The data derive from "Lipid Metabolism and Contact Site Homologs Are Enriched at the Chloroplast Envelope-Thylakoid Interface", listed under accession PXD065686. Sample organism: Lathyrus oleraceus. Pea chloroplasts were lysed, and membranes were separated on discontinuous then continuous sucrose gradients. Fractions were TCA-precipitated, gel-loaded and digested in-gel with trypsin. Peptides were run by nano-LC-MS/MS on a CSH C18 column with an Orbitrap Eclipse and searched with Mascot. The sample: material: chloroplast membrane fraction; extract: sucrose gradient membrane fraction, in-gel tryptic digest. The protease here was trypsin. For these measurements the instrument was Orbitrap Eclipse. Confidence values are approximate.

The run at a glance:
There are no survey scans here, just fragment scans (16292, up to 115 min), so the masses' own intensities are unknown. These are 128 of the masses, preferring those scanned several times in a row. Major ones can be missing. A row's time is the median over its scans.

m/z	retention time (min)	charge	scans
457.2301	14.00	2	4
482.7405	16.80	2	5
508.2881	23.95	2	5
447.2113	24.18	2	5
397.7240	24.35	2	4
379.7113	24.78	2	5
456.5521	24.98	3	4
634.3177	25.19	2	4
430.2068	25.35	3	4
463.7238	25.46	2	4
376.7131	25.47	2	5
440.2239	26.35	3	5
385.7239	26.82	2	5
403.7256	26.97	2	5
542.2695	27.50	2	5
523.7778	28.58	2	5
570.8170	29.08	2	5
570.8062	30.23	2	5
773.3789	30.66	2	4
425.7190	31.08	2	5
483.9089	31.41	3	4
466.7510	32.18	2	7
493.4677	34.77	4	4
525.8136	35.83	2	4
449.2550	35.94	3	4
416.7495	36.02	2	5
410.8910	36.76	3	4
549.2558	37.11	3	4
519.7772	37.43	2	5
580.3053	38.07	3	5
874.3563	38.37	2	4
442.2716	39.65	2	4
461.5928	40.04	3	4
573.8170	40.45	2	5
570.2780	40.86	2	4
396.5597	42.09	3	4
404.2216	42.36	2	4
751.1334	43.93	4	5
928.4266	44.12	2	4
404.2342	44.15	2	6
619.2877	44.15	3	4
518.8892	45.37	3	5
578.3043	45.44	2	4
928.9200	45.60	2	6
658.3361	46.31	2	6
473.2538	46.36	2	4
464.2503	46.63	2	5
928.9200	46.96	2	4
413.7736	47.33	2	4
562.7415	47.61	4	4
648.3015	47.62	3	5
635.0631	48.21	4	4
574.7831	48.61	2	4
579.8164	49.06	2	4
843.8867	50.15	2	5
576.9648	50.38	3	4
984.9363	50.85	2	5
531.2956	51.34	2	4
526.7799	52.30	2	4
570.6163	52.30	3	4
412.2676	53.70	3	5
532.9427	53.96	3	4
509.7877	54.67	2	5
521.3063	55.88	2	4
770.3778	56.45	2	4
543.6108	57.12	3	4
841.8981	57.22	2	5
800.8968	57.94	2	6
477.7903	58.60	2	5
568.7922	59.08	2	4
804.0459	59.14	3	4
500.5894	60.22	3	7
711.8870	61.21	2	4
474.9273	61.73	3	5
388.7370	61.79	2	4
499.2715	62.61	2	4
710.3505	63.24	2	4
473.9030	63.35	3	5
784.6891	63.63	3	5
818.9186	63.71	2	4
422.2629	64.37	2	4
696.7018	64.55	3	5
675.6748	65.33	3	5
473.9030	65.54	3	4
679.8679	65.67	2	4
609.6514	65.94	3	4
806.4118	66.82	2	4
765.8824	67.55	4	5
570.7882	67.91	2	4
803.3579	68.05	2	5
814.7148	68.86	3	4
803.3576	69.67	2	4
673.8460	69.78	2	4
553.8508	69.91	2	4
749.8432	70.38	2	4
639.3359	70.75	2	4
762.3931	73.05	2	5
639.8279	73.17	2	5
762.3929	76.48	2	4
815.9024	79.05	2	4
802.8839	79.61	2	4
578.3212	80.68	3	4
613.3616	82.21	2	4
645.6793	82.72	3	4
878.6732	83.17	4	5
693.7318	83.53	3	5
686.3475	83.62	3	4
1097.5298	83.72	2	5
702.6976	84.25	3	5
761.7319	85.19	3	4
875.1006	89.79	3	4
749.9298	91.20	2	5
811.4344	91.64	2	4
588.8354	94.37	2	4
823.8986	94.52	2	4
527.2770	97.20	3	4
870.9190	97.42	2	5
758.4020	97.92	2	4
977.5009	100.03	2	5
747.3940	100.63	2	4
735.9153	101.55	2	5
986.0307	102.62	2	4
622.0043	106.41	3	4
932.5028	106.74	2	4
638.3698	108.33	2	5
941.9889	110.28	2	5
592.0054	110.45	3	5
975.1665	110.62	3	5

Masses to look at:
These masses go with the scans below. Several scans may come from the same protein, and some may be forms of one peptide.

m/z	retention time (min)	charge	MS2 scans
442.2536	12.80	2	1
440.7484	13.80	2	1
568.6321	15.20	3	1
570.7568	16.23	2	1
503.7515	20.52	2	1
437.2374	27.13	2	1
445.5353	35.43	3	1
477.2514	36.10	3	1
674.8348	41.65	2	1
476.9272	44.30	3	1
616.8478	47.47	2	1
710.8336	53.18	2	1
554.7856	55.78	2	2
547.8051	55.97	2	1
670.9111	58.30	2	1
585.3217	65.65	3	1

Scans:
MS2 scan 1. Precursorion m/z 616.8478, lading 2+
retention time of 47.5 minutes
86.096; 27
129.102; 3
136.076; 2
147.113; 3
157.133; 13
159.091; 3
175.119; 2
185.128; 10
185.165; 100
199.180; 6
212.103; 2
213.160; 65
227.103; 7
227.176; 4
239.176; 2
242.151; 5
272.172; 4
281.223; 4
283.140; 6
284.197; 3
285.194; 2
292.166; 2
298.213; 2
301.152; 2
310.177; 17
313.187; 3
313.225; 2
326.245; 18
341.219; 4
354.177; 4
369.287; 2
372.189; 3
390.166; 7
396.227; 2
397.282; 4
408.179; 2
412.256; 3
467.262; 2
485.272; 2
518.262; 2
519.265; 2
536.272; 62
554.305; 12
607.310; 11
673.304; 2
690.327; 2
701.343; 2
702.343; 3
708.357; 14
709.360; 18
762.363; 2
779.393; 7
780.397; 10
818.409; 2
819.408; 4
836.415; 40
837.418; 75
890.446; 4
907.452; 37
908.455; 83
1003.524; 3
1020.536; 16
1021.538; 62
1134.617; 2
Suggested sequence: VIIAGATAPEYK
Conf.: confident
Other candidates: none found
Source protein: Uncharacterized protein (KIW84_064018, A0A9D5AAH8)
Fragment matches:
86.096; 27 (imm. L/I)
129.102; 3 (y1-H2O)
136.076; 2 (imm. Y)
147.113; 3 (y1)
157.133; 13 (internal IA-CO)
159.091; 3 (?)
175.119; 2 (?)
185.128; 10 (internal IA)
185.165; 100 (a2)
199.180; 6 (internal II-CO)
212.103; 2 (?)
213.160; 65 (b2)
227.103; 7 (internal PE)
227.176; 4 (internal II)
239.176; 2 (?)
242.151; 5 (internal IAG)
272.172; 4 (?)
281.223; 4 (?)
283.140; 6 (?)
284.197; 3 (?)
285.194; 2 (?)
292.166; 2 (y2-H2O)
298.213; 2 (internal IIA)
301.152; 2 (internal AGAT)
310.177; 17 (y2)
313.187; 3 (internal IAGA)
313.225; 2 (?)
326.245; 18 (b3)
341.219; 4 (?)
354.177; 4 (?)
369.287; 2 (a4)
372.189; 3 (?)
390.166; 7 (internal PEY)
396.227; 2 (?)
397.282; 4 (b4)
408.179; 2 (?)
412.256; 3 (?)
467.262; 2 (?)
485.272; 2 (?)
518.262; 2 (y4-H2O)
519.265; 2 (?)
536.272; 62 (y4)
554.305; 12 (?)
607.310; 11 (y5)
673.304; 2 (?)
690.327; 2 (?)
701.343; 2 (?)
702.343; 3 (?)
708.357; 14 (y6)
709.360; 18 (?)
762.363; 2 (y7-NH3)
779.393; 7 (y7)
780.397; 10 (?)
818.409; 2 (y8-H2O)
819.408; 4 (?)
836.415; 40 (y8)
837.418; 75 (?)
890.446; 4 (?)
907.452; 37 (y9)
908.455; 83 (?)
1003.524; 3 (?)
1020.536; 16 (y10)
1021.538; 62 (?)
1134.617; 2 (?)

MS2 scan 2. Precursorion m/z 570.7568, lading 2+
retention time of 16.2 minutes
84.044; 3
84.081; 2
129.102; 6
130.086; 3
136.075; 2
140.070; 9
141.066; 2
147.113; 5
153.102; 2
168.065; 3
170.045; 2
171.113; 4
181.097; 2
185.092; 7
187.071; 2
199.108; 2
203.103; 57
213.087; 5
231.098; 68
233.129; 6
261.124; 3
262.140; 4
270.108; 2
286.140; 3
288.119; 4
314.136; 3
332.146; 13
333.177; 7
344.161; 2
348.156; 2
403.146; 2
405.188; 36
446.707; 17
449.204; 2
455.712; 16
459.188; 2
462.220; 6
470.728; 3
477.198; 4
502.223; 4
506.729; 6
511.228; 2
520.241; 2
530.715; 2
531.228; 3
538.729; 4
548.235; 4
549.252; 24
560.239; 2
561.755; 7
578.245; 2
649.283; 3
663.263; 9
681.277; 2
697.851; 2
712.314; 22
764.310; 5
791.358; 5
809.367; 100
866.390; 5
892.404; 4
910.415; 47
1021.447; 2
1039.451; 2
Suggested sequence: TETPYSEADK
Conf.: confident
Other candidates: none found
Source protein: AT1G65230-like protein (KIW84_033412, A0A9D4XWK2)
Fragment matches:
84.044; 3 (imm. E-H2O)
84.081; 2 (imm. K-NH3)
129.102; 6 (y1-H2O)
130.086; 3 (y1-NH3)
136.075; 2 (imm. Y)
140.070; 9 (?)
141.066; 2 (?)
147.113; 5 (y1)
153.102; 2 (?)
168.065; 3 (?)
170.045; 2 (?)
171.113; 4 (internal TP-CO)
181.097; 2 (internal TP-H2O)
185.092; 7 (?)
187.071; 2 (internal AD)
199.108; 2 (internal TP)
203.103; 57 (a2)
213.087; 5 (b2-H2O)
231.098; 68 (b2)
233.129; 6 (internal PY-CO)
261.124; 3 (internal PY)
262.140; 4 (y2)
270.108; 2 (internal SEA-H2O)
286.140; 3 (?)
288.119; 4 (internal SEA)
314.136; 3 (b3-H2O)
332.146; 13 (b3)
333.177; 7 (y3)
344.161; 2 (?)
348.156; 2 (internal PYS)
403.146; 2 (internal SEAD)
405.188; 36 (y7++)
446.707; 17 (y8-H2O++)
449.204; 2 (internal TPYS)
455.712; 16 (y8++)
459.188; 2 (?)
462.220; 6 (y4)
470.728; 3 (?)
477.198; 4 (internal PYSE)
502.223; 4 (?)
506.729; 6 (?)
511.228; 2 (y9-H2O++)
520.241; 2 (?)
530.715; 2 (?)
531.228; 3 (?)
538.729; 4 (?)
548.235; 4 (internal PYSEA)
549.252; 24 (y5)
560.239; 2 (?)
561.755; 7 (prec-H2O++)
578.245; 2 (?)
649.283; 3 (?)
663.263; 9 (internal PYSEAD)
681.277; 2 (?)
697.851; 2 (?)
712.314; 22 (y6)
764.310; 5 (?)
791.358; 5 (y7-H2O)
809.367; 100 (y7)
866.390; 5 (?)
892.404; 4 (y8-H2O)
910.415; 47 (y8)
1021.447; 2 (y9-H2O)
1039.451; 2 (y9)

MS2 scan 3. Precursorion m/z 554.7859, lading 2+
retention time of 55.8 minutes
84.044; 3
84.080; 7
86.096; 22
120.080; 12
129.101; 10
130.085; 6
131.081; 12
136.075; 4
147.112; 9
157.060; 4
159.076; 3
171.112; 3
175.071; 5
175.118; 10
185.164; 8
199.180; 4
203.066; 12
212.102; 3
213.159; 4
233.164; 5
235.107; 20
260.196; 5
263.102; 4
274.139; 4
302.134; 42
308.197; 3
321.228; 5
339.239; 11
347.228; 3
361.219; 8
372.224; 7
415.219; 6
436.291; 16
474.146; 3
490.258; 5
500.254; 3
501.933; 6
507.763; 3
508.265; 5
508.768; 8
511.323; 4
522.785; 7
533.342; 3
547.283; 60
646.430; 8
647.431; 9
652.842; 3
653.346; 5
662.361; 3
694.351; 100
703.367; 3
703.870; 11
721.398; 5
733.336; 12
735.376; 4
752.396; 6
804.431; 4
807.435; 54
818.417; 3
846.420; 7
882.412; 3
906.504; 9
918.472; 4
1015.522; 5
Suggested sequence: SDVLFGESVR
Conf.: confident
Other candidates: none found
Source protein: PROP1-like PPR domain-containing protein (KIW84_074136, A0A9D4ZY80)
Fragment matches:
84.044; 3 (imm. E-H2O)
84.080; 7 (?)
86.096; 22 (imm. L/I)
120.080; 12 (imm. F)
129.101; 10 (?)
130.085; 6 (?)
131.081; 12 (?)
136.075; 4 (?)
147.112; 9 (?)
157.060; 4 (?)
159.076; 3 (?)
171.112; 3 (?)
175.071; 5 (a2)
175.118; 10 (y1)
185.164; 8 (internal VL-CO)
199.180; 4 (?)
203.066; 12 (b2)
212.102; 3 (?)
213.159; 4 (internal VL)
233.164; 5 (?)
235.107; 20 (?)
260.196; 5 (?)
263.102; 4 (?)
274.139; 4 (a3)
302.134; 42 (b3)
308.197; 3 (?)
321.228; 5 (?)
339.239; 11 (?)
347.228; 3 (?)
361.219; 8 (y3)
372.224; 7 (?)
415.219; 6 (b4)
436.291; 16 (?)
474.146; 3 (?)
490.258; 5 (y4)
500.254; 3 (?)
501.933; 6 (?)
507.763; 3 (?)
508.265; 5 (?)
508.768; 8 (?)
511.323; 4 (?)
522.785; 7 (?)
533.342; 3 (?)
547.283; 60 (y5)
646.430; 8 (?)
647.431; 9 (?)
652.842; 3 (?)
653.346; 5 (?)
662.361; 3 (?)
694.351; 100 (y6)
703.367; 3 (?)
703.870; 11 (?)
721.398; 5 (?)
733.336; 12 (?)
735.376; 4 (?)
752.396; 6 (?)
804.431; 4 (?)
807.435; 54 (y7)
818.417; 3 (?)
846.420; 7 (?)
882.412; 3 (?)
906.504; 9 (y8)
918.472; 4 (?)
1015.522; 5 (?)

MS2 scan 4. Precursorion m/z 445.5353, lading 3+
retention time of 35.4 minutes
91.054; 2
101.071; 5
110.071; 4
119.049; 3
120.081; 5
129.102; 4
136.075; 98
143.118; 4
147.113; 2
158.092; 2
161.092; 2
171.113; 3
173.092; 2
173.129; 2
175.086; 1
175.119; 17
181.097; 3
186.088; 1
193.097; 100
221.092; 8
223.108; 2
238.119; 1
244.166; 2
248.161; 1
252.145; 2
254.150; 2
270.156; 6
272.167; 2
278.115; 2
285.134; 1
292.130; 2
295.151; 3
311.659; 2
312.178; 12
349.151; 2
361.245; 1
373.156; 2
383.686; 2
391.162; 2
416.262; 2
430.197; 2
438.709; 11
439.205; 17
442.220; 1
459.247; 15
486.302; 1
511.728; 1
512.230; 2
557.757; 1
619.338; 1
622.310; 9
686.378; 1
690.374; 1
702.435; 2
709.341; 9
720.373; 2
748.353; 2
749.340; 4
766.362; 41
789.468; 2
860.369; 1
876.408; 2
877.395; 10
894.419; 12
Suggested sequence: GYGYQGSYFHR
Conf.: confident
Other candidates: none found
Source protein: Peptidyl-prolyl cis-trans isomerase (KIW84_064279, A0A9D4WB51)
Fragment matches:
91.054; 2 (?)
101.071; 5 (imm. Q)
110.071; 4 (imm. H)
119.049; 3 (?)
120.081; 5 (imm. F)
129.102; 4 (?)
136.075; 98 (imm. Y)
143.118; 4 (?)
147.113; 2 (?)
158.092; 2 (y1-NH3)
161.092; 2 (?)
171.113; 3 (?)
173.092; 2 (?)
173.129; 2 (?)
175.086; 1 (?)
175.119; 17 (y1)
181.097; 3 (?)
186.088; 1 (internal QG)
193.097; 100 (a2)
221.092; 8 (b2)
223.108; 2 (?)
238.119; 1 (?)
244.166; 2 (?)
248.161; 1 (?)
252.145; 2 (?)
254.150; 2 (?)
270.156; 6 (?)
272.167; 2 (?)
278.115; 2 (b3)
285.134; 1 (internal FH)
292.130; 2 (internal YQ)
295.151; 3 (y2-NH3)
311.659; 2 (y4++)
312.178; 12 (y2)
349.151; 2 (internal GYQ)
361.245; 1 (?)
373.156; 2 (?)
383.686; 2 (y6++)
391.162; 2 (?)
416.262; 2 (?)
430.197; 2 (?)
438.709; 11 (y7-H2O++)
439.205; 17 (y7-NH3++)
442.220; 1 (y3-NH3)
459.247; 15 (y3)
486.302; 1 (?)
511.728; 1 (?)
512.230; 2 (?)
557.757; 1 (y9++)
619.338; 1 (?)
622.310; 9 (y4)
686.378; 1 (?)
690.374; 1 (?)
702.435; 2 (?)
709.341; 9 (y5)
720.373; 2 (?)
748.353; 2 (y6-H2O)
749.340; 4 (y6-NH3)
766.362; 41 (y6)
789.468; 2 (?)
860.369; 1 (?)
876.408; 2 (y7-H2O)
877.395; 10 (y7-NH3)
894.419; 12 (y7)

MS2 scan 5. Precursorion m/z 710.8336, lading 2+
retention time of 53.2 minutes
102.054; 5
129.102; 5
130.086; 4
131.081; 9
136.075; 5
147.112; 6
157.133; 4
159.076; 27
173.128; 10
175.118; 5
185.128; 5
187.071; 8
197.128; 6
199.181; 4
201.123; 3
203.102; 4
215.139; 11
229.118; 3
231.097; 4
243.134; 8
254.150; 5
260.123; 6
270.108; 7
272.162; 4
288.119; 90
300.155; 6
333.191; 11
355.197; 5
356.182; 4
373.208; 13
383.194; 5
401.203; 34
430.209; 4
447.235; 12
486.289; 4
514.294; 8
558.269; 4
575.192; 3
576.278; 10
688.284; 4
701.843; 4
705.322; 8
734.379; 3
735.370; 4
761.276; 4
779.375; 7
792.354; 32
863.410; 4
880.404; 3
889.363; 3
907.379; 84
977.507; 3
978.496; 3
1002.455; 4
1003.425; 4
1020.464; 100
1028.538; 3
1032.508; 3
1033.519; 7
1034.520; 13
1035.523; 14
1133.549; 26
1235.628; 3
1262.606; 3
Suggested sequence: TGEIIDSEENWK
Conf.: confident
Other candidates: none found
Source protein: Large ribosomal subunit protein uL24c (RPL24, P11893)
Fragment matches:
102.054; 5 (imm. E)
129.102; 5 (y1-H2O)
130.086; 4 (y1-NH3)
131.081; 9 (a2)
136.075; 5 (?)
147.112; 6 (y1)
157.133; 4 (?)
159.076; 27 (b2)
173.128; 10 (?)
175.118; 5 (?)
185.128; 5 (?)
187.071; 8 (internal GE)
197.128; 6 (?)
199.181; 4 (?)
201.123; 3 (internal ID-CO)
203.102; 4 (?)
215.139; 11 (internal EI-CO)
229.118; 3 (internal ID)
231.097; 4 (?)
243.134; 8 (internal EI)
254.150; 5 (?)
260.123; 6 (a3)
270.108; 7 (b3-H2O)
272.162; 4 (?)
288.119; 90 (b3)
300.155; 6 (internal GEI)
333.191; 11 (y2)
355.197; 5 (?)
356.182; 4 (?)
373.208; 13 (a4)
383.194; 5 (b4-H2O)
401.203; 34 (b4)
430.209; 4 (y3-NH3)
447.235; 12 (y3)
486.289; 4 (?)
514.294; 8 (?)
558.269; 4 (y4-H2O)
575.192; 3 (?)
576.278; 10 (y4)
688.284; 4 (?)
701.843; 4 (?)
705.322; 8 (y5)
734.379; 3 (?)
735.370; 4 (?)
761.276; 4 (?)
779.375; 7 (?)
792.354; 32 (y6)
863.410; 4 (?)
880.404; 3 (?)
889.363; 3 (y7-H2O)
907.379; 84 (y7)
977.507; 3 (?)
978.496; 3 (?)
1002.455; 4 (y8-H2O)
1003.425; 4 (?)
1020.464; 100 (y8)
1028.538; 3 (?)
1032.508; 3 (?)
1033.519; 7 (?)
1034.520; 13 (?)
1035.523; 14 (?)
1133.549; 26 (y9)
1235.628; 3 (?)
1262.606; 3 (?)

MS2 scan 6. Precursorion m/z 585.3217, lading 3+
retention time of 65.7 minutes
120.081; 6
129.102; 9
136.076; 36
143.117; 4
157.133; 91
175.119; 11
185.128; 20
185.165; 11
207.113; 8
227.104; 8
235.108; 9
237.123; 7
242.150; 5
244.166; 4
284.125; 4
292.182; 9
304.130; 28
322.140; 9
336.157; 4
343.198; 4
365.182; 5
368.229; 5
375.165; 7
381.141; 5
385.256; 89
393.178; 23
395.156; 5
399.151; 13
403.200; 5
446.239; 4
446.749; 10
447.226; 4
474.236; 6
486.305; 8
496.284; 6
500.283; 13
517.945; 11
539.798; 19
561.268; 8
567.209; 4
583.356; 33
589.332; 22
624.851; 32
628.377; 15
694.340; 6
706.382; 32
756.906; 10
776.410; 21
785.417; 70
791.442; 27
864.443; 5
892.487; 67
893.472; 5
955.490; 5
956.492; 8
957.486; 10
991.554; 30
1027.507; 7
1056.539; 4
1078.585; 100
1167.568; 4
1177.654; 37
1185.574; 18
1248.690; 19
Suggested sequence: ALGTYAVSVTYKDPIR
Conf.: confident
Other candidates: none found
Source protein: AT1G65230-like protein (KIW84_033412, A0A9D4XWK2)
Fragment matches:
120.081; 6 (?)
129.102; 9 (?)
136.076; 36 (imm. Y)
143.117; 4 (?)
157.133; 91 (a2)
175.119; 11 (y1)
185.128; 20 (b2)
185.165; 11 (?)
207.113; 8 (internal YA-CO)
227.104; 8 (?)
235.108; 9 (internal YA)
237.123; 7 (?)
242.150; 5 (b3)
244.166; 4 (?)
284.125; 4 (?)
292.182; 9 (?)
304.130; 28 (internal GTY-H2O)
322.140; 9 (internal GTY)
336.157; 4 (internal TYA)
343.198; 4 (b4)
365.182; 5 (?)
368.229; 5 (y3-NH3)
375.165; 7 (?)
381.141; 5 (?)
385.256; 89 (y3)
393.178; 23 (internal GTYA)
395.156; 5 (?)
399.151; 13 (?)
403.200; 5 (?)
446.239; 4 (?)
446.749; 10 (y7++)
447.226; 4 (?)
474.236; 6 (?)
486.305; 8 (?)
496.284; 6 (y8++)
500.283; 13 (y4)
517.945; 11 (?)
539.798; 19 (y9++)
561.268; 8 (?)
567.209; 4 (?)
583.356; 33 (?)
589.332; 22 (y10++)
624.851; 32 (y11++)
628.377; 15 (y5)
694.340; 6 (?)
706.382; 32 (y12++)
756.906; 10 (y13++)
776.410; 21 (y14-H2O++)
785.417; 70 (y14++)
791.442; 27 (y6)
864.443; 5 (?)
892.487; 67 (y7)
893.472; 5 (?)
955.490; 5 (?)
956.492; 8 (?)
957.486; 10 (?)
991.554; 30 (y8)
1027.507; 7 (?)
1056.539; 4 (?)
1078.585; 100 (y9)
1167.568; 4 (?)
1177.654; 37 (y10)
1185.574; 18 (?)
1248.690; 19 (y11)

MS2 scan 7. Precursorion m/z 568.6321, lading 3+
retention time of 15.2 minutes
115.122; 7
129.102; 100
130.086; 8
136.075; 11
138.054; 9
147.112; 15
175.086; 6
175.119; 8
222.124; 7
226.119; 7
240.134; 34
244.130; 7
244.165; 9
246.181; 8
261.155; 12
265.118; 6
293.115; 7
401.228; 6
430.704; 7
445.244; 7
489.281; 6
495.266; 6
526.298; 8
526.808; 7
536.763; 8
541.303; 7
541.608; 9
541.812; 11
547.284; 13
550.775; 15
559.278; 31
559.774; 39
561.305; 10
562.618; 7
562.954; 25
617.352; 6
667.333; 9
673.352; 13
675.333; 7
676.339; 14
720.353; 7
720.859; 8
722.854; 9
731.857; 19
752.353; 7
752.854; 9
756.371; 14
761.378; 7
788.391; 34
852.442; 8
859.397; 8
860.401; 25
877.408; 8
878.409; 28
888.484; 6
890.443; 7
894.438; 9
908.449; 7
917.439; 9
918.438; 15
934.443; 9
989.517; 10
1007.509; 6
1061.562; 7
Suggested sequence: KLESQETSKLDNSPK
Conf.: confident
Other candidates: none found
Source protein: Peptidyl-prolyl cis-trans isomerase (KIW84_064279, A0A9D4WB51)
Fragment matches:
115.122; 7 (?)
129.102; 100 (y1-H2O)
130.086; 8 (y1-NH3)
136.075; 11 (?)
138.054; 9 (?)
147.112; 15 (y1)
175.086; 6 (?)
175.119; 8 (?)
222.124; 7 (?)
226.119; 7 (?)
240.134; 34 (?)
244.130; 7 (?)
244.165; 9 (y2)
246.181; 8 (?)
261.155; 12 (?)
265.118; 6 (?)
293.115; 7 (?)
401.228; 6 (y7++)
430.704; 7 (?)
445.244; 7 (y4)
489.281; 6 (?)
495.266; 6 (y9++)
526.298; 8 (?)
526.808; 7 (?)
536.763; 8 (?)
541.303; 7 (?)
541.608; 9 (?)
541.812; 11 (?)
547.284; 13 (?)
550.775; 15 (y10-H2O++)
559.278; 31 (?)
559.774; 39 (?)
561.305; 10 (?)
562.618; 7 (prec-H2O+++)
562.954; 25 (prec-NH3+++)
617.352; 6 (?)
667.333; 9 (y12++)
673.352; 13 (y6)
675.333; 7 (?)
676.339; 14 (?)
720.353; 7 (?)
720.859; 8 (?)
722.854; 9 (y13-H2O++)
731.857; 19 (y13++)
752.353; 7 (?)
752.854; 9 (?)
756.371; 14 (?)
761.378; 7 (?)
788.391; 34 (y14++)
852.442; 8 (prec++)
859.397; 8 (?)
860.401; 25 (?)
877.408; 8 (?)
878.409; 28 (?)
888.484; 6 (y8)
890.443; 7 (?)
894.438; 9 (?)
908.449; 7 (?)
917.439; 9 (?)
918.438; 15 (?)
934.443; 9 (?)
989.517; 10 (y9)
1007.509; 6 (?)
1061.562; 7 (?)

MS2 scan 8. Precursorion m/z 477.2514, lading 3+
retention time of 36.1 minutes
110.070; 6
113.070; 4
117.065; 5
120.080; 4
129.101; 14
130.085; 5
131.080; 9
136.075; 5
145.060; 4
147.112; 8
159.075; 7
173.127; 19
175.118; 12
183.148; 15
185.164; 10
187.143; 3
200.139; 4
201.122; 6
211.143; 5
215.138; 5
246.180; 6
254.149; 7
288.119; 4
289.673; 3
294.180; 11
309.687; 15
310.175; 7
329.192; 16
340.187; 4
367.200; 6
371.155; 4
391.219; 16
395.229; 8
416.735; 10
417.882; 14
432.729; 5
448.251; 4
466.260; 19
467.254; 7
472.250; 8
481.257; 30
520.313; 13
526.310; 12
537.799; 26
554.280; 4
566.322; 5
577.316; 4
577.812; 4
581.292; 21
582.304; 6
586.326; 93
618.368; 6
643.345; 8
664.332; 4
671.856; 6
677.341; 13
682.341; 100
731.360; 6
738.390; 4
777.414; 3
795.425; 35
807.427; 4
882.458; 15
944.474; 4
Suggested sequence: SGNPIEVDSSLRR
Conf.: confident
Other candidates: none found
Source protein: Zeaxanthin epoxidase, chloroplastic (KIW84_042651, A0A9D4XFT2)
Fragment matches:
110.070; 6 (?)
113.070; 4 (?)
117.065; 5 (a2)
120.080; 4 (?)
129.101; 14 (?)
130.085; 5 (?)
131.080; 9 (?)
136.075; 5 (?)
145.060; 4 (b2)
147.112; 8 (?)
159.075; 7 (?)
173.127; 19 (?)
175.118; 12 (y1)
183.148; 15 (?)
185.164; 10 (?)
187.143; 3 (?)
200.139; 4 (?)
201.122; 6 (?)
211.143; 5 (?)
215.138; 5 (?)
246.180; 6 (?)
254.149; 7 (?)
288.119; 4 (?)
289.673; 3 (?)
294.180; 11 (?)
309.687; 15 (y5++)
310.175; 7 (?)
329.192; 16 (?)
340.187; 4 (internal PIE)
367.200; 6 (y6++)
371.155; 4 (?)
391.219; 16 (y10+++)
395.229; 8 (?)
416.735; 10 (y7++)
417.882; 14 (?)
432.729; 5 (?)
448.251; 4 (?)
466.260; 19 (?)
467.254; 7 (?)
472.250; 8 (y8-H2O++)
481.257; 30 (y8++)
520.313; 13 (?)
526.310; 12 (?)
537.799; 26 (y9++)
554.280; 4 (internal PIEVD)
566.322; 5 (?)
577.316; 4 (y10-H2O++)
577.812; 4 (y10-NH3++)
581.292; 21 (?)
582.304; 6 (?)
586.326; 93 (y10++)
618.368; 6 (y5)
643.345; 8 (y11++)
664.332; 4 (?)
671.856; 6 (y12++)
677.341; 13 (?)
682.341; 100 (?)
731.360; 6 (?)
738.390; 4 (?)
777.414; 3 (?)
795.425; 35 (?)
807.427; 4 (?)
882.458; 15 (?)
944.474; 4 (y8-NH3)
Probable co-eluting peptide: ASITDATFK, charge 2, m/z 477.25; its peaks: y1 147.112, b2 159.075, y2 294.180, y3 395.229, y5 581.292, y6 682.341, y7 795.425, y8 882.458

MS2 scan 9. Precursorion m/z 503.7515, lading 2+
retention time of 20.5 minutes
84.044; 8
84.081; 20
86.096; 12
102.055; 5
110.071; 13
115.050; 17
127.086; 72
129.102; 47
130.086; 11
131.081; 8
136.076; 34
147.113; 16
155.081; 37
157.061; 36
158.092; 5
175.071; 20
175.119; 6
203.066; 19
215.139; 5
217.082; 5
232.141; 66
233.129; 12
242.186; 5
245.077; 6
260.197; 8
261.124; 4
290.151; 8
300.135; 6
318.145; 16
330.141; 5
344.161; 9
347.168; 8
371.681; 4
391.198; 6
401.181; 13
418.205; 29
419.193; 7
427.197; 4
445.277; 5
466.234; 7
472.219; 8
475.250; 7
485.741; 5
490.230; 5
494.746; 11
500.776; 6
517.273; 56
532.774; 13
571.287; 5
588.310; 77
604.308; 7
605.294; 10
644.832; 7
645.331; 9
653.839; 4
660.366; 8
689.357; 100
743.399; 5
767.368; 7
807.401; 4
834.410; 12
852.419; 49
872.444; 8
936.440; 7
Suggested sequence: GPYTAVADGR
Conf.: confident
Other candidates: none found
Source protein: Cohesin loading factor Ssl3 (KIW84_075504, A0A9D4VWW2)
Fragment matches:
84.044; 8 (?)
84.081; 20 (?)
86.096; 12 (?)
102.055; 5 (?)
110.071; 13 (?)
115.050; 17 (?)
127.086; 72 (a2)
129.102; 47 (?)
130.086; 11 (?)
131.081; 8 (?)
136.076; 34 (imm. Y)
147.113; 16 (?)
155.081; 37 (b2)
157.061; 36 (?)
158.092; 5 (y1-NH3)
175.071; 20 (?)
175.119; 6 (y1)
203.066; 19 (?)
215.139; 5 (?)
217.082; 5 (?)
232.141; 66 (y2)
233.129; 12 (internal PY-CO)
242.186; 5 (?)
245.077; 6 (?)
260.197; 8 (?)
261.124; 4 (internal PY)
290.151; 8 (a3)
300.135; 6 (b3-H2O)
318.145; 16 (b3)
330.141; 5 (y3-NH3)
344.161; 9 (?)
347.168; 8 (y3)
371.681; 4 (?)
391.198; 6 (a4)
401.181; 13 (b4-H2O)
418.205; 29 (y4)
419.193; 7 (b4)
427.197; 4 (?)
445.277; 5 (?)
466.234; 7 (y9-H2O++)
472.219; 8 (b5-H2O)
475.250; 7 (?)
485.741; 5 (?)
490.230; 5 (b5)
494.746; 11 (prec-H2O++)
500.776; 6 (?)
517.273; 56 (y5)
532.774; 13 (?)
571.287; 5 (b6-H2O)
588.310; 77 (y6)
604.308; 7 (?)
605.294; 10 (?)
644.832; 7 (?)
645.331; 9 (?)
653.839; 4 (?)
660.366; 8 (?)
689.357; 100 (y7)
743.399; 5 (?)
767.368; 7 (?)
807.401; 4 (?)
834.410; 12 (y8-H2O)
852.419; 49 (y8)
872.444; 8 (?)
936.440; 7 (?)
Probable co-eluting peptide: SDELKEM(ox)SQNALK, charge 3, m/z 503.58; its peaks: y1 147.113, b2 203.066, y2 260.197, y4 445.277, y6 660.366, y7 807.401, y8 936.440

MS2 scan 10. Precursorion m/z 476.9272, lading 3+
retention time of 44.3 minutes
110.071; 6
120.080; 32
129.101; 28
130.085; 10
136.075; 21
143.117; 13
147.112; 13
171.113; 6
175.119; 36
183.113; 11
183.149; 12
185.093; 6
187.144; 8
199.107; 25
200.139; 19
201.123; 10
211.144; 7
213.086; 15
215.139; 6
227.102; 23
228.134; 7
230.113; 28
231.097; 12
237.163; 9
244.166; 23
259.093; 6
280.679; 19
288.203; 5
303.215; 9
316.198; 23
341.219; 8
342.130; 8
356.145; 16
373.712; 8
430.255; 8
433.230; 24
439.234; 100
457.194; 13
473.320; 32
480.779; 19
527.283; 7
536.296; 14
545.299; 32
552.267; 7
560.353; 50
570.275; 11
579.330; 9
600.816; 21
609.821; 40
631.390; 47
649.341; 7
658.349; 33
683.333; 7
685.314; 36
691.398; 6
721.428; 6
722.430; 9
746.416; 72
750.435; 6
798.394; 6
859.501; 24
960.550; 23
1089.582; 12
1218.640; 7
Suggested sequence: LPEETLDASGLKR
Conf.: confident
Other candidates: none found
Source protein: L-ascorbate peroxidase (KIW84_051045, A0A9D4WNG5)
Fragment matches:
110.071; 6 (?)
120.080; 32 (?)
129.101; 28 (?)
130.085; 10 (?)
136.075; 21 (?)
143.117; 13 (internal GL-CO)
147.112; 13 (?)
171.113; 6 (internal GL)
175.119; 36 (y1)
183.113; 11 (?)
183.149; 12 (a2)
185.093; 6 (?)
187.144; 8 (internal TL-CO)
199.107; 25 (internal PE-CO)
200.139; 19 (y3-NH3++)
201.123; 10 (?)
211.144; 7 (b2)
213.086; 15 (internal ET-H2O)
215.139; 6 (internal TL)
227.102; 23 (internal PE)
228.134; 7 (?)
230.113; 28 (?)
231.097; 12 (internal ET)
237.163; 9 (y4++)
244.166; 23 (?)
259.093; 6 (internal EE)
280.679; 19 (y5++)
288.203; 5 (?)
303.215; 9 (y2)
316.198; 23 (y6++)
341.219; 8 (?)
342.130; 8 (?)
356.145; 16 (internal PEE)
373.712; 8 (y7++)
430.255; 8 (y8++)
433.230; 24 (?)
439.234; 100 (y12+++)
457.194; 13 (internal PEET)
473.320; 32 (y4)
480.779; 19 (y9++)
527.283; 7 (?)
536.296; 14 (y10-H2O++)
545.299; 32 (y10++)
552.267; 7 (b5-H2O)
560.353; 50 (y5)
570.275; 11 (b5)
579.330; 9 (?)
600.816; 21 (y11-H2O++)
609.821; 40 (y11++)
631.390; 47 (y6)
649.341; 7 (y12-H2O++)
658.349; 33 (y12++)
683.333; 7 (?)
685.314; 36 (?)
691.398; 6 (?)
721.428; 6 (?)
722.430; 9 (?)
746.416; 72 (y7)
750.435; 6 (?)
798.394; 6 (b7)
859.501; 24 (y8)
960.550; 23 (y9)
1089.582; 12 (y10)
1218.640; 7 (y11)

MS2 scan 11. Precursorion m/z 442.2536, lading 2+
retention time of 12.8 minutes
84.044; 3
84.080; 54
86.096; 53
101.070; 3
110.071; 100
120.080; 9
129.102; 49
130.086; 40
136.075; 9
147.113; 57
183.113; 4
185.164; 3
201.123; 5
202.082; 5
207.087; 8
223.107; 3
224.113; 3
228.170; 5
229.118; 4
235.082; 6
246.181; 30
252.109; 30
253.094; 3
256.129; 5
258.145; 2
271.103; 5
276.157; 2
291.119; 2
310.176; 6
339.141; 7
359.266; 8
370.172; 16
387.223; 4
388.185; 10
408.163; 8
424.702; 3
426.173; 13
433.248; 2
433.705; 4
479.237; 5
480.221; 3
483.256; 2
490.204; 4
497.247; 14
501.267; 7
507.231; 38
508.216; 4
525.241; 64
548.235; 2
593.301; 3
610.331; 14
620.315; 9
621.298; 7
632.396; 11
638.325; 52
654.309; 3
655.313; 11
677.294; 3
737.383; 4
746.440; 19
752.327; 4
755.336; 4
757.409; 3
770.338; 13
Suggested sequence: HNSSVIVK
Conf.: confident
Other candidates: none found
Source protein: Large ribosomal subunit protein uL24c (RPL24, P11893)
Fragment matches:
84.044; 3 (?)
84.080; 54 (imm. K-NH3)
86.096; 53 (imm. L/I)
101.070; 3 (?)
110.071; 100 (imm. H)
120.080; 9 (?)
129.102; 49 (y1-H2O)
130.086; 40 (y1-NH3)
136.075; 9 (?)
147.113; 57 (y1)
183.113; 4 (?)
185.164; 3 (?)
201.123; 5 (?)
202.082; 5 (internal NS)
207.087; 8 (?)
223.107; 3 (?)
224.113; 3 (a2)
228.170; 5 (y2-H2O)
229.118; 4 (?)
235.082; 6 (b2-NH3)
246.181; 30 (y2)
252.109; 30 (b2)
253.094; 3 (?)
256.129; 5 (?)
258.145; 2 (?)
271.103; 5 (?)
276.157; 2 (?)
291.119; 2 (?)
310.176; 6 (?)
339.141; 7 (b3)
359.266; 8 (y3)
370.172; 16 (?)
387.223; 4 (internal SSVI)
388.185; 10 (internal NSSV)
408.163; 8 (b4-H2O)
424.702; 3 (?)
426.173; 13 (b4)
433.248; 2 (prec-H2O++)
433.705; 4 (?)
479.237; 5 (?)
480.221; 3 (?)
483.256; 2 (?)
490.204; 4 (?)
497.247; 14 (a5)
501.267; 7 (?)
507.231; 38 (b5-H2O)
508.216; 4 (b5-NH3)
525.241; 64 (b5)
548.235; 2 (?)
593.301; 3 (?)
610.331; 14 (a6)
620.315; 9 (b6-H2O)
621.298; 7 (b6-NH3)
632.396; 11 (y6)
638.325; 52 (b6)
654.309; 3 (?)
655.313; 11 (?)
677.294; 3 (?)
737.383; 4 (?)
746.440; 19 (y7)
752.327; 4 (?)
755.336; 4 (?)
757.409; 3 (?)
770.338; 13 (?)

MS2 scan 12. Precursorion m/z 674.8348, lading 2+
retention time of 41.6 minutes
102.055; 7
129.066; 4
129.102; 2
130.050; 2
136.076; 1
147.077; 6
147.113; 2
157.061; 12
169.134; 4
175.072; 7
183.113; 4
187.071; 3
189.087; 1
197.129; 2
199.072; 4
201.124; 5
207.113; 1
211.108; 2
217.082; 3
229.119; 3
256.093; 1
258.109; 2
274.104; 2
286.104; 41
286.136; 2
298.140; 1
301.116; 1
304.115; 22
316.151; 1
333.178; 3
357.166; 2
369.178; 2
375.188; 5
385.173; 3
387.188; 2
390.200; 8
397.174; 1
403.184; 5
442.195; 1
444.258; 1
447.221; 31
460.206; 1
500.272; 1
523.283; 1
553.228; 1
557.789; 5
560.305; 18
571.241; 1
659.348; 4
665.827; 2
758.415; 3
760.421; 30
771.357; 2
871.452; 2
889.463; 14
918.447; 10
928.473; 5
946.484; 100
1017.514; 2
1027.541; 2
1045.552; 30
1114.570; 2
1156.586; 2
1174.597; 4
Suggested sequence: SSEVGESLIGGGEK
Conf.: confident
Other candidates: none found
Source protein: Translation initiation factor IF-2, chloroplastic (KIW84_010146, A0A9D4YJ53)
Fragment matches:
102.055; 7 (imm. E)
129.066; 4 (?)
129.102; 2 (y1-H2O)
130.050; 2 (?)
136.076; 1 (?)
147.077; 6 (a2)
147.113; 2 (y1)
157.061; 12 (b2-H2O)
169.134; 4 (?)
175.072; 7 (b2)
183.113; 4 (internal SL-H2O)
187.071; 3 (internal GE)
189.087; 1 (internal SE-CO)
197.129; 2 (?)
199.072; 4 (internal SE-H2O)
201.124; 5 (internal SL)
207.113; 1 (?)
211.108; 2 (internal EV-H2O)
217.082; 3 (internal SE)
229.119; 3 (internal EV)
256.093; 1 (internal GES-H2O)
258.109; 2 (?)
274.104; 2 (internal GES)
286.104; 41 (b3-H2O)
286.136; 2 (?)
298.140; 1 (?)
301.116; 1 (internal GGGE)
304.115; 22 (b3)
316.151; 1 (y3-NH3)
333.178; 3 (y3)
357.166; 2 (?)
369.178; 2 (?)
375.188; 5 (a4)
385.173; 3 (b4-H2O)
387.188; 2 (internal GESL)
390.200; 8 (y4)
397.174; 1 (?)
403.184; 5 (b4)
442.195; 1 (b5-H2O)
444.258; 1 (?)
447.221; 31 (y5)
460.206; 1 (b5)
500.272; 1 (?)
523.283; 1 (y11++)
553.228; 1 (?)
557.789; 5 (?)
560.305; 18 (y6)
571.241; 1 (b6-H2O)
659.348; 4 (?)
665.827; 2 (prec-H2O++)
758.415; 3 (?)
760.421; 30 (y8)
771.357; 2 (b8-H2O)
871.452; 2 (y9-H2O)
889.463; 14 (y9)
918.447; 10 (?)
928.473; 5 (y10-H2O)
946.484; 100 (y10)
1017.514; 2 (?)
1027.541; 2 (y11-H2O)
1045.552; 30 (y11)
1114.570; 2 (?)
1156.586; 2 (y12-H2O)
1174.597; 4 (y12)

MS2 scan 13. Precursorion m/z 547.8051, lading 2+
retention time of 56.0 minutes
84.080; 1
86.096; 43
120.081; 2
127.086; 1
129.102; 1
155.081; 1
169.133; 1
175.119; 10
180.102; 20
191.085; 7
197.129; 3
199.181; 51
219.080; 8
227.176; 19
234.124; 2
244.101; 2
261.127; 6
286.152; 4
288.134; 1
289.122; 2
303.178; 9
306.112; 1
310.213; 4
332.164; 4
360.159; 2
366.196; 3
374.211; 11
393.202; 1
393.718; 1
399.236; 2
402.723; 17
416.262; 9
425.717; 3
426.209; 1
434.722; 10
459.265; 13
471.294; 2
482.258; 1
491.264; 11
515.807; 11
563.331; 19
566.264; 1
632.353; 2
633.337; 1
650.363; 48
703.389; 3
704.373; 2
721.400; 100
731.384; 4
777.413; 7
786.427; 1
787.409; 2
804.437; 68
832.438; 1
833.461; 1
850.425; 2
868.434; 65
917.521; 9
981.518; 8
Suggested sequence: ILM(ox)ASFIQR
Conf.: confident
Other candidates: none found
Source protein: Tyrosine/serine/threonine protein phosphatase (KIW84_041507, A0A9D4XCS0)
Fragment matches:
84.080; 1 (?)
86.096; 43 (imm. L/I)
120.081; 2 (imm. F)
127.086; 1 (?)
129.102; 1 (?)
155.081; 1 (?)
169.133; 1 (?)
175.119; 10 (y1)
180.102; 20 (?)
191.085; 7 (internal M(ox)A-CO)
197.129; 3 (?)
199.181; 51 (a2)
219.080; 8 (internal M(ox)A)
227.176; 19 (b2)
234.124; 2 (?)
244.101; 2 (?)
261.127; 6 (internal LM(ox))
286.152; 4 (y2-NH3)
288.134; 1 (?)
289.122; 2 (?)
303.178; 9 (y2)
306.112; 1 (internal M(ox)AS)
310.213; 4 (b3-CH4SO)
332.164; 4 (internal LM(ox)A)
360.159; 2 (?)
366.196; 3 (?)
374.211; 11 (b3)
393.202; 1 (?)
393.718; 1 (?)
399.236; 2 (y3-NH3)
402.723; 17 (y7-CH4SO++)
416.262; 9 (y3)
425.717; 3 (y7-H2O++)
426.209; 1 (y7-NH3++)
434.722; 10 (y7++)
459.265; 13 (y8-CH4SO++)
471.294; 2 (?)
482.258; 1 (y8-H2O++)
491.264; 11 (y8++)
515.807; 11 (prec-CH4SO++)
563.331; 19 (y4)
566.264; 1 (?)
632.353; 2 (y5-H2O)
633.337; 1 (y5-NH3)
650.363; 48 (y5)
703.389; 3 (y6-H2O)
704.373; 2 (y6-NH3)
721.400; 100 (y6)
731.384; 4 (?)
777.413; 7 (?)
786.427; 1 (?)
787.409; 2 (?)
804.437; 68 (y7-CH4SO)
832.438; 1 (?)
833.461; 1 (?)
850.425; 2 (y7-H2O)
868.434; 65 (y7)
917.521; 9 (y8-CH4SO)
981.518; 8 (y8)

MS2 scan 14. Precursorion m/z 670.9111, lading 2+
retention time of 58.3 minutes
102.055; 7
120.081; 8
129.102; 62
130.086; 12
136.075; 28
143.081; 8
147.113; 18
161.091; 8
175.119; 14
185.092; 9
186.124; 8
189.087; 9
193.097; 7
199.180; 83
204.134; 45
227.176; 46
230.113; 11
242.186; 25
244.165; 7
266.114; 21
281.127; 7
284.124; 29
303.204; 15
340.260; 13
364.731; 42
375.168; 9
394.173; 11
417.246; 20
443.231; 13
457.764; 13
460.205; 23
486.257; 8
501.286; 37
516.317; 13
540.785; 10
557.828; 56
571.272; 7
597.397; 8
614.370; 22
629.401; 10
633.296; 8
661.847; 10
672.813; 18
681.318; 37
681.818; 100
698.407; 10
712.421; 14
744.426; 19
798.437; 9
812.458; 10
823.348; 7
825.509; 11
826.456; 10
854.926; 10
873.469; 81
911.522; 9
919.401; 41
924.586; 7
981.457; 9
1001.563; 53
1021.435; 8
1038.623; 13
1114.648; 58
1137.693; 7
Suggested sequence: IILKEDIVNVGK
Conf.: confident
Other candidates: none found
Source protein: Large ribosomal subunit protein bL9c (RPL9, P11894)
Fragment matches:
102.055; 7 (imm. E)
120.081; 8 (?)
129.102; 62 (y1-H2O)
130.086; 12 (y1-NH3)
136.075; 28 (?)
143.081; 8 (?)
147.113; 18 (y1)
161.091; 8 (?)
175.119; 14 (?)
185.092; 9 (?)
186.124; 8 (y2-H2O)
189.087; 9 (?)
193.097; 7 (?)
199.180; 83 (a2)
204.134; 45 (y2)
227.176; 46 (b2)
230.113; 11 (?)
242.186; 25 (internal LK)
244.165; 7 (?)
266.114; 21 (?)
281.127; 7 (?)
284.124; 29 (?)
303.204; 15 (y3)
340.260; 13 (b3)
364.731; 42 (?)
375.168; 9 (?)
394.173; 11 (?)
417.246; 20 (y4)
443.231; 13 (?)
457.764; 13 (?)
460.205; 23 (?)
486.257; 8 (internal LKED)
501.286; 37 (y9++)
516.317; 13 (y5)
540.785; 10 (?)
557.828; 56 (y10++)
571.272; 7 (?)
597.397; 8 (b5)
614.370; 22 (y11++)
629.401; 10 (y6)
633.296; 8 (?)
661.847; 10 (?)
672.813; 18 (?)
681.318; 37 (?)
681.818; 100 (?)
698.407; 10 (?)
712.421; 14 (b6)
744.426; 19 (y7)
798.437; 9 (?)
812.458; 10 (?)
823.348; 7 (?)
825.509; 11 (b7)
826.456; 10 (?)
854.926; 10 (?)
873.469; 81 (y8)
911.522; 9 (?)
919.401; 41 (?)
924.586; 7 (b8)
981.457; 9 (?)
1001.563; 53 (y9)
1021.435; 8 (?)
1038.623; 13 (b9)
1114.648; 58 (y10)
1137.693; 7 (b10)

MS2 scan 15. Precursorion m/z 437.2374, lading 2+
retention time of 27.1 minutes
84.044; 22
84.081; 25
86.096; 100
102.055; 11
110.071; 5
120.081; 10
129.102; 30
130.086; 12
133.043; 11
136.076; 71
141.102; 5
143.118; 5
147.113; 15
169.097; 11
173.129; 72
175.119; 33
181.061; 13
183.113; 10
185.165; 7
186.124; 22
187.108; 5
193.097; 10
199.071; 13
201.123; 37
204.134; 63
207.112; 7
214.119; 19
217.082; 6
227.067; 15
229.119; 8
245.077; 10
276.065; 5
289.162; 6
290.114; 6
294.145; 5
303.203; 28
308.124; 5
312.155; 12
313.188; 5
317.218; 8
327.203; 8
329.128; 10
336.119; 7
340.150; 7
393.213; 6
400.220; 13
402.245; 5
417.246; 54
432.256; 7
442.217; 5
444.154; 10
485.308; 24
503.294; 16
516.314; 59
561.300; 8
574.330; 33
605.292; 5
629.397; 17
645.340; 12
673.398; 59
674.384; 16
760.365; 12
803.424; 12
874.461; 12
Against scan 14, this peptide measures about 467.35 Da lighter. The peaks in common include that scan's y1, y2, y3, y4, y5 and y6. Moved by the same mass: that scan's b6 to 245.077 (b2 here).
Suggested sequence: EDIVNVGK
Conf.: confident
Other candidates: none found
Source protein: Large ribosomal subunit protein bL9c (RPL9, P11894)
Fragment matches:
84.044; 22 (imm. E-H2O)
84.081; 25 (imm. K-NH3)
86.096; 100 (imm. L/I)
102.055; 11 (a1)
110.071; 5 (?)
120.081; 10 (?)
129.102; 30 (y1-H2O)
130.086; 12 (y1-NH3)
133.043; 11 (?)
136.076; 71 (?)
141.102; 5 (?)
143.118; 5 (?)
147.113; 15 (y1)
169.097; 11 (?)
173.129; 72 (?)
175.119; 33 (?)
181.061; 13 (?)
183.113; 10 (?)
185.165; 7 (?)
186.124; 22 (y2-H2O)
187.108; 5 (y2-NH3)
193.097; 10 (?)
199.071; 13 (?)
201.123; 37 (?)
204.134; 63 (y2)
207.112; 7 (?)
214.119; 19 (?)
217.082; 6 (a2)
227.067; 15 (b2-H2O)
229.119; 8 (?)
245.077; 10 (b2)
276.065; 5 (?)
289.162; 6 (?)
290.114; 6 (?)
294.145; 5 (?)
303.203; 28 (y3)
308.124; 5 (?)
312.155; 12 (?)
313.188; 5 (internal VNV)
317.218; 8 (?)
327.203; 8 (internal IVN)
329.128; 10 (?)
336.119; 7 (?)
340.150; 7 (b3-H2O)
393.213; 6 (?)
400.220; 13 (y4-NH3)
402.245; 5 (?)
417.246; 54 (y4)
432.256; 7 (?)
442.217; 5 (?)
444.154; 10 (?)
485.308; 24 (?)
503.294; 16 (?)
516.314; 59 (y5)
561.300; 8 (?)
574.330; 33 (?)
605.292; 5 (?)
629.397; 17 (y6)
645.340; 12 (?)
673.398; 59 (?)
674.384; 16 (?)
760.365; 12 (?)
803.424; 12 (?)
874.461; 12 (?)
Probable co-eluting peptide: TVVATLGGR, charge 2, m/z 437.26; its peaks: y1 175.119, b2 201.123, y3 289.162, y4 402.245, y5 503.294, y6 574.330, y7 673.398

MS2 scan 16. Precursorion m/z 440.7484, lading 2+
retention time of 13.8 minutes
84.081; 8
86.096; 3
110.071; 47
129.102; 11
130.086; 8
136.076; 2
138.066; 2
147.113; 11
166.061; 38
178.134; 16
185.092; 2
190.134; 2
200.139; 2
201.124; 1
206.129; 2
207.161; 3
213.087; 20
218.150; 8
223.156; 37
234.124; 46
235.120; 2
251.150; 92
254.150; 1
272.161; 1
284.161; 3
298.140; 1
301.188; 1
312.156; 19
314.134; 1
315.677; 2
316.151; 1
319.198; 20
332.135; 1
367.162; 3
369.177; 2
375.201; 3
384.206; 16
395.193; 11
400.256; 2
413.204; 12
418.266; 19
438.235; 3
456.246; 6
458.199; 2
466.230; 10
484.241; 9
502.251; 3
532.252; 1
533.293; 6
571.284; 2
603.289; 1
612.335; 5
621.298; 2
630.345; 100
Suggested sequence: LHPDVTAK
Conf.: confident
Other candidates: none found
Source protein: Large ribosomal subunit protein bL9c (RPL9, P11894)
Fragment matches:
84.081; 8 (imm. K-NH3)
86.096; 3 (imm. L/I)
110.071; 47 (imm. H)
129.102; 11 (y1-H2O)
130.086; 8 (y1-NH3)
136.076; 2 (?)
138.066; 2 (?)
147.113; 11 (y1)
166.061; 38 (?)
178.134; 16 (?)
185.092; 2 (internal PD-CO)
190.134; 2 (?)
200.139; 2 (y2-H2O)
201.124; 1 (y2-NH3)
206.129; 2 (?)
207.161; 3 (?)
213.087; 20 (internal PD)
218.150; 8 (y2)
223.156; 37 (a2)
234.124; 46 (?)
235.120; 2 (internal HP)
251.150; 92 (b2)
254.150; 1 (internal VTA-H2O)
272.161; 1 (internal VTA)
284.161; 3 (?)
298.140; 1 (internal DVT-H2O)
301.188; 1 (y3-H2O)
312.156; 19 (internal PDV)
314.134; 1 (?)
315.677; 2 (y6++)
316.151; 1 (internal DVT)
319.198; 20 (y3)
332.135; 1 (?)
367.162; 3 (?)
369.177; 2 (?)
375.201; 3 (y7-H2O++)
384.206; 16 (y7++)
395.193; 11 (?)
400.256; 2 (y4-H2O)
413.204; 12 (internal PDVT)
418.266; 19 (y4)
438.235; 3 (?)
456.246; 6 (?)
458.199; 2 (?)
466.230; 10 (?)
484.241; 9 (internal PDVTA)
502.251; 3 (?)
532.252; 1 (?)
533.293; 6 (y5)
571.284; 2 (?)
603.289; 1 (?)
612.335; 5 (y6-H2O)
621.298; 2 (?)
630.345; 100 (y6)

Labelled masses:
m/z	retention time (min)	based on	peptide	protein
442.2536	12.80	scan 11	HNSSVIVK	RPL24
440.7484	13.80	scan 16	LHPDVTAK	RPL9
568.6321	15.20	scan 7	KLESQETSKLDNSPK	Peptidyl-prolyl cis-trans isomerase (A0A9D4WB51)
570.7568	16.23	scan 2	TETPYSEADK	AT1G65230-like protein (A0A9D4XWK2)
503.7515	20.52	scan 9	GPYTAVADGR	Cohesin loading factor Ssl3 (A0A9D4VWW2)
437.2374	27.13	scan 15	EDIVNVGK	RPL9
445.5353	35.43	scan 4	GYGYQGSYFHR	Peptidyl-prolyl cis-trans isomerase (A0A9D4WB51)
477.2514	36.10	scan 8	SGNPIEVDSSLRR	Zeaxanthin epoxidase, chloroplastic (A0A9D4XFT2)
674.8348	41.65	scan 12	SSEVGESLIGGGEK	Translation initiation factor IF-2, chloroplastic (A0A9D4YJ53)
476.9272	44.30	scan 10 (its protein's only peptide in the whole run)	LPEETLDASGLKR	L-ascorbate peroxidase (A0A9D4WNG5) (rests on one peptide)
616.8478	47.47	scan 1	VIIAGATAPEYK	Uncharacterized protein (A0A9D5AAH8)
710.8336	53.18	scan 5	TGEIIDSEENWK	RPL24
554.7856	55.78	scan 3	SDVLFGESVR	PROP1-like PPR domain-containing protein (A0A9D4ZY80)
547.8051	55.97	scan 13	ILM(ox)ASFIQR	Tyrosine/serine/threonine protein phosphatase (A0A9D4XCS0)
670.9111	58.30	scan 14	IILKEDIVNVGK	RPL9
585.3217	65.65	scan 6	ALGTYAVSVTYKDPIR	AT1G65230-like protein (A0A9D4XWK2)

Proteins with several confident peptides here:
- Scans 2 and 6: 2 peptides of AT1G65230-like protein (KIW84_033412, A0A9D4XWK2). These scans cover residues 97-106 and 148-163 of its 336 residues.
- Scans 4 and 7: 2 peptides of Peptidyl-prolyl cis-trans isomerase (KIW84_064279, A0A9D4WB51). These scans cover residues 122-132 and 218-232 of its 247 residues.
- Scans 5 and 11: 2 peptides of Large ribosomal subunit protein uL24c (RPL24, P11893). These scans cover residues 99-106 and 168-179 of its 194 residues.
- Scans 14, 15 and 16: 3 peptides of Large ribosomal subunit protein bL9c (RPL9, P11894). These scans cover residues 49-60 and 179-186 of its 194 residues.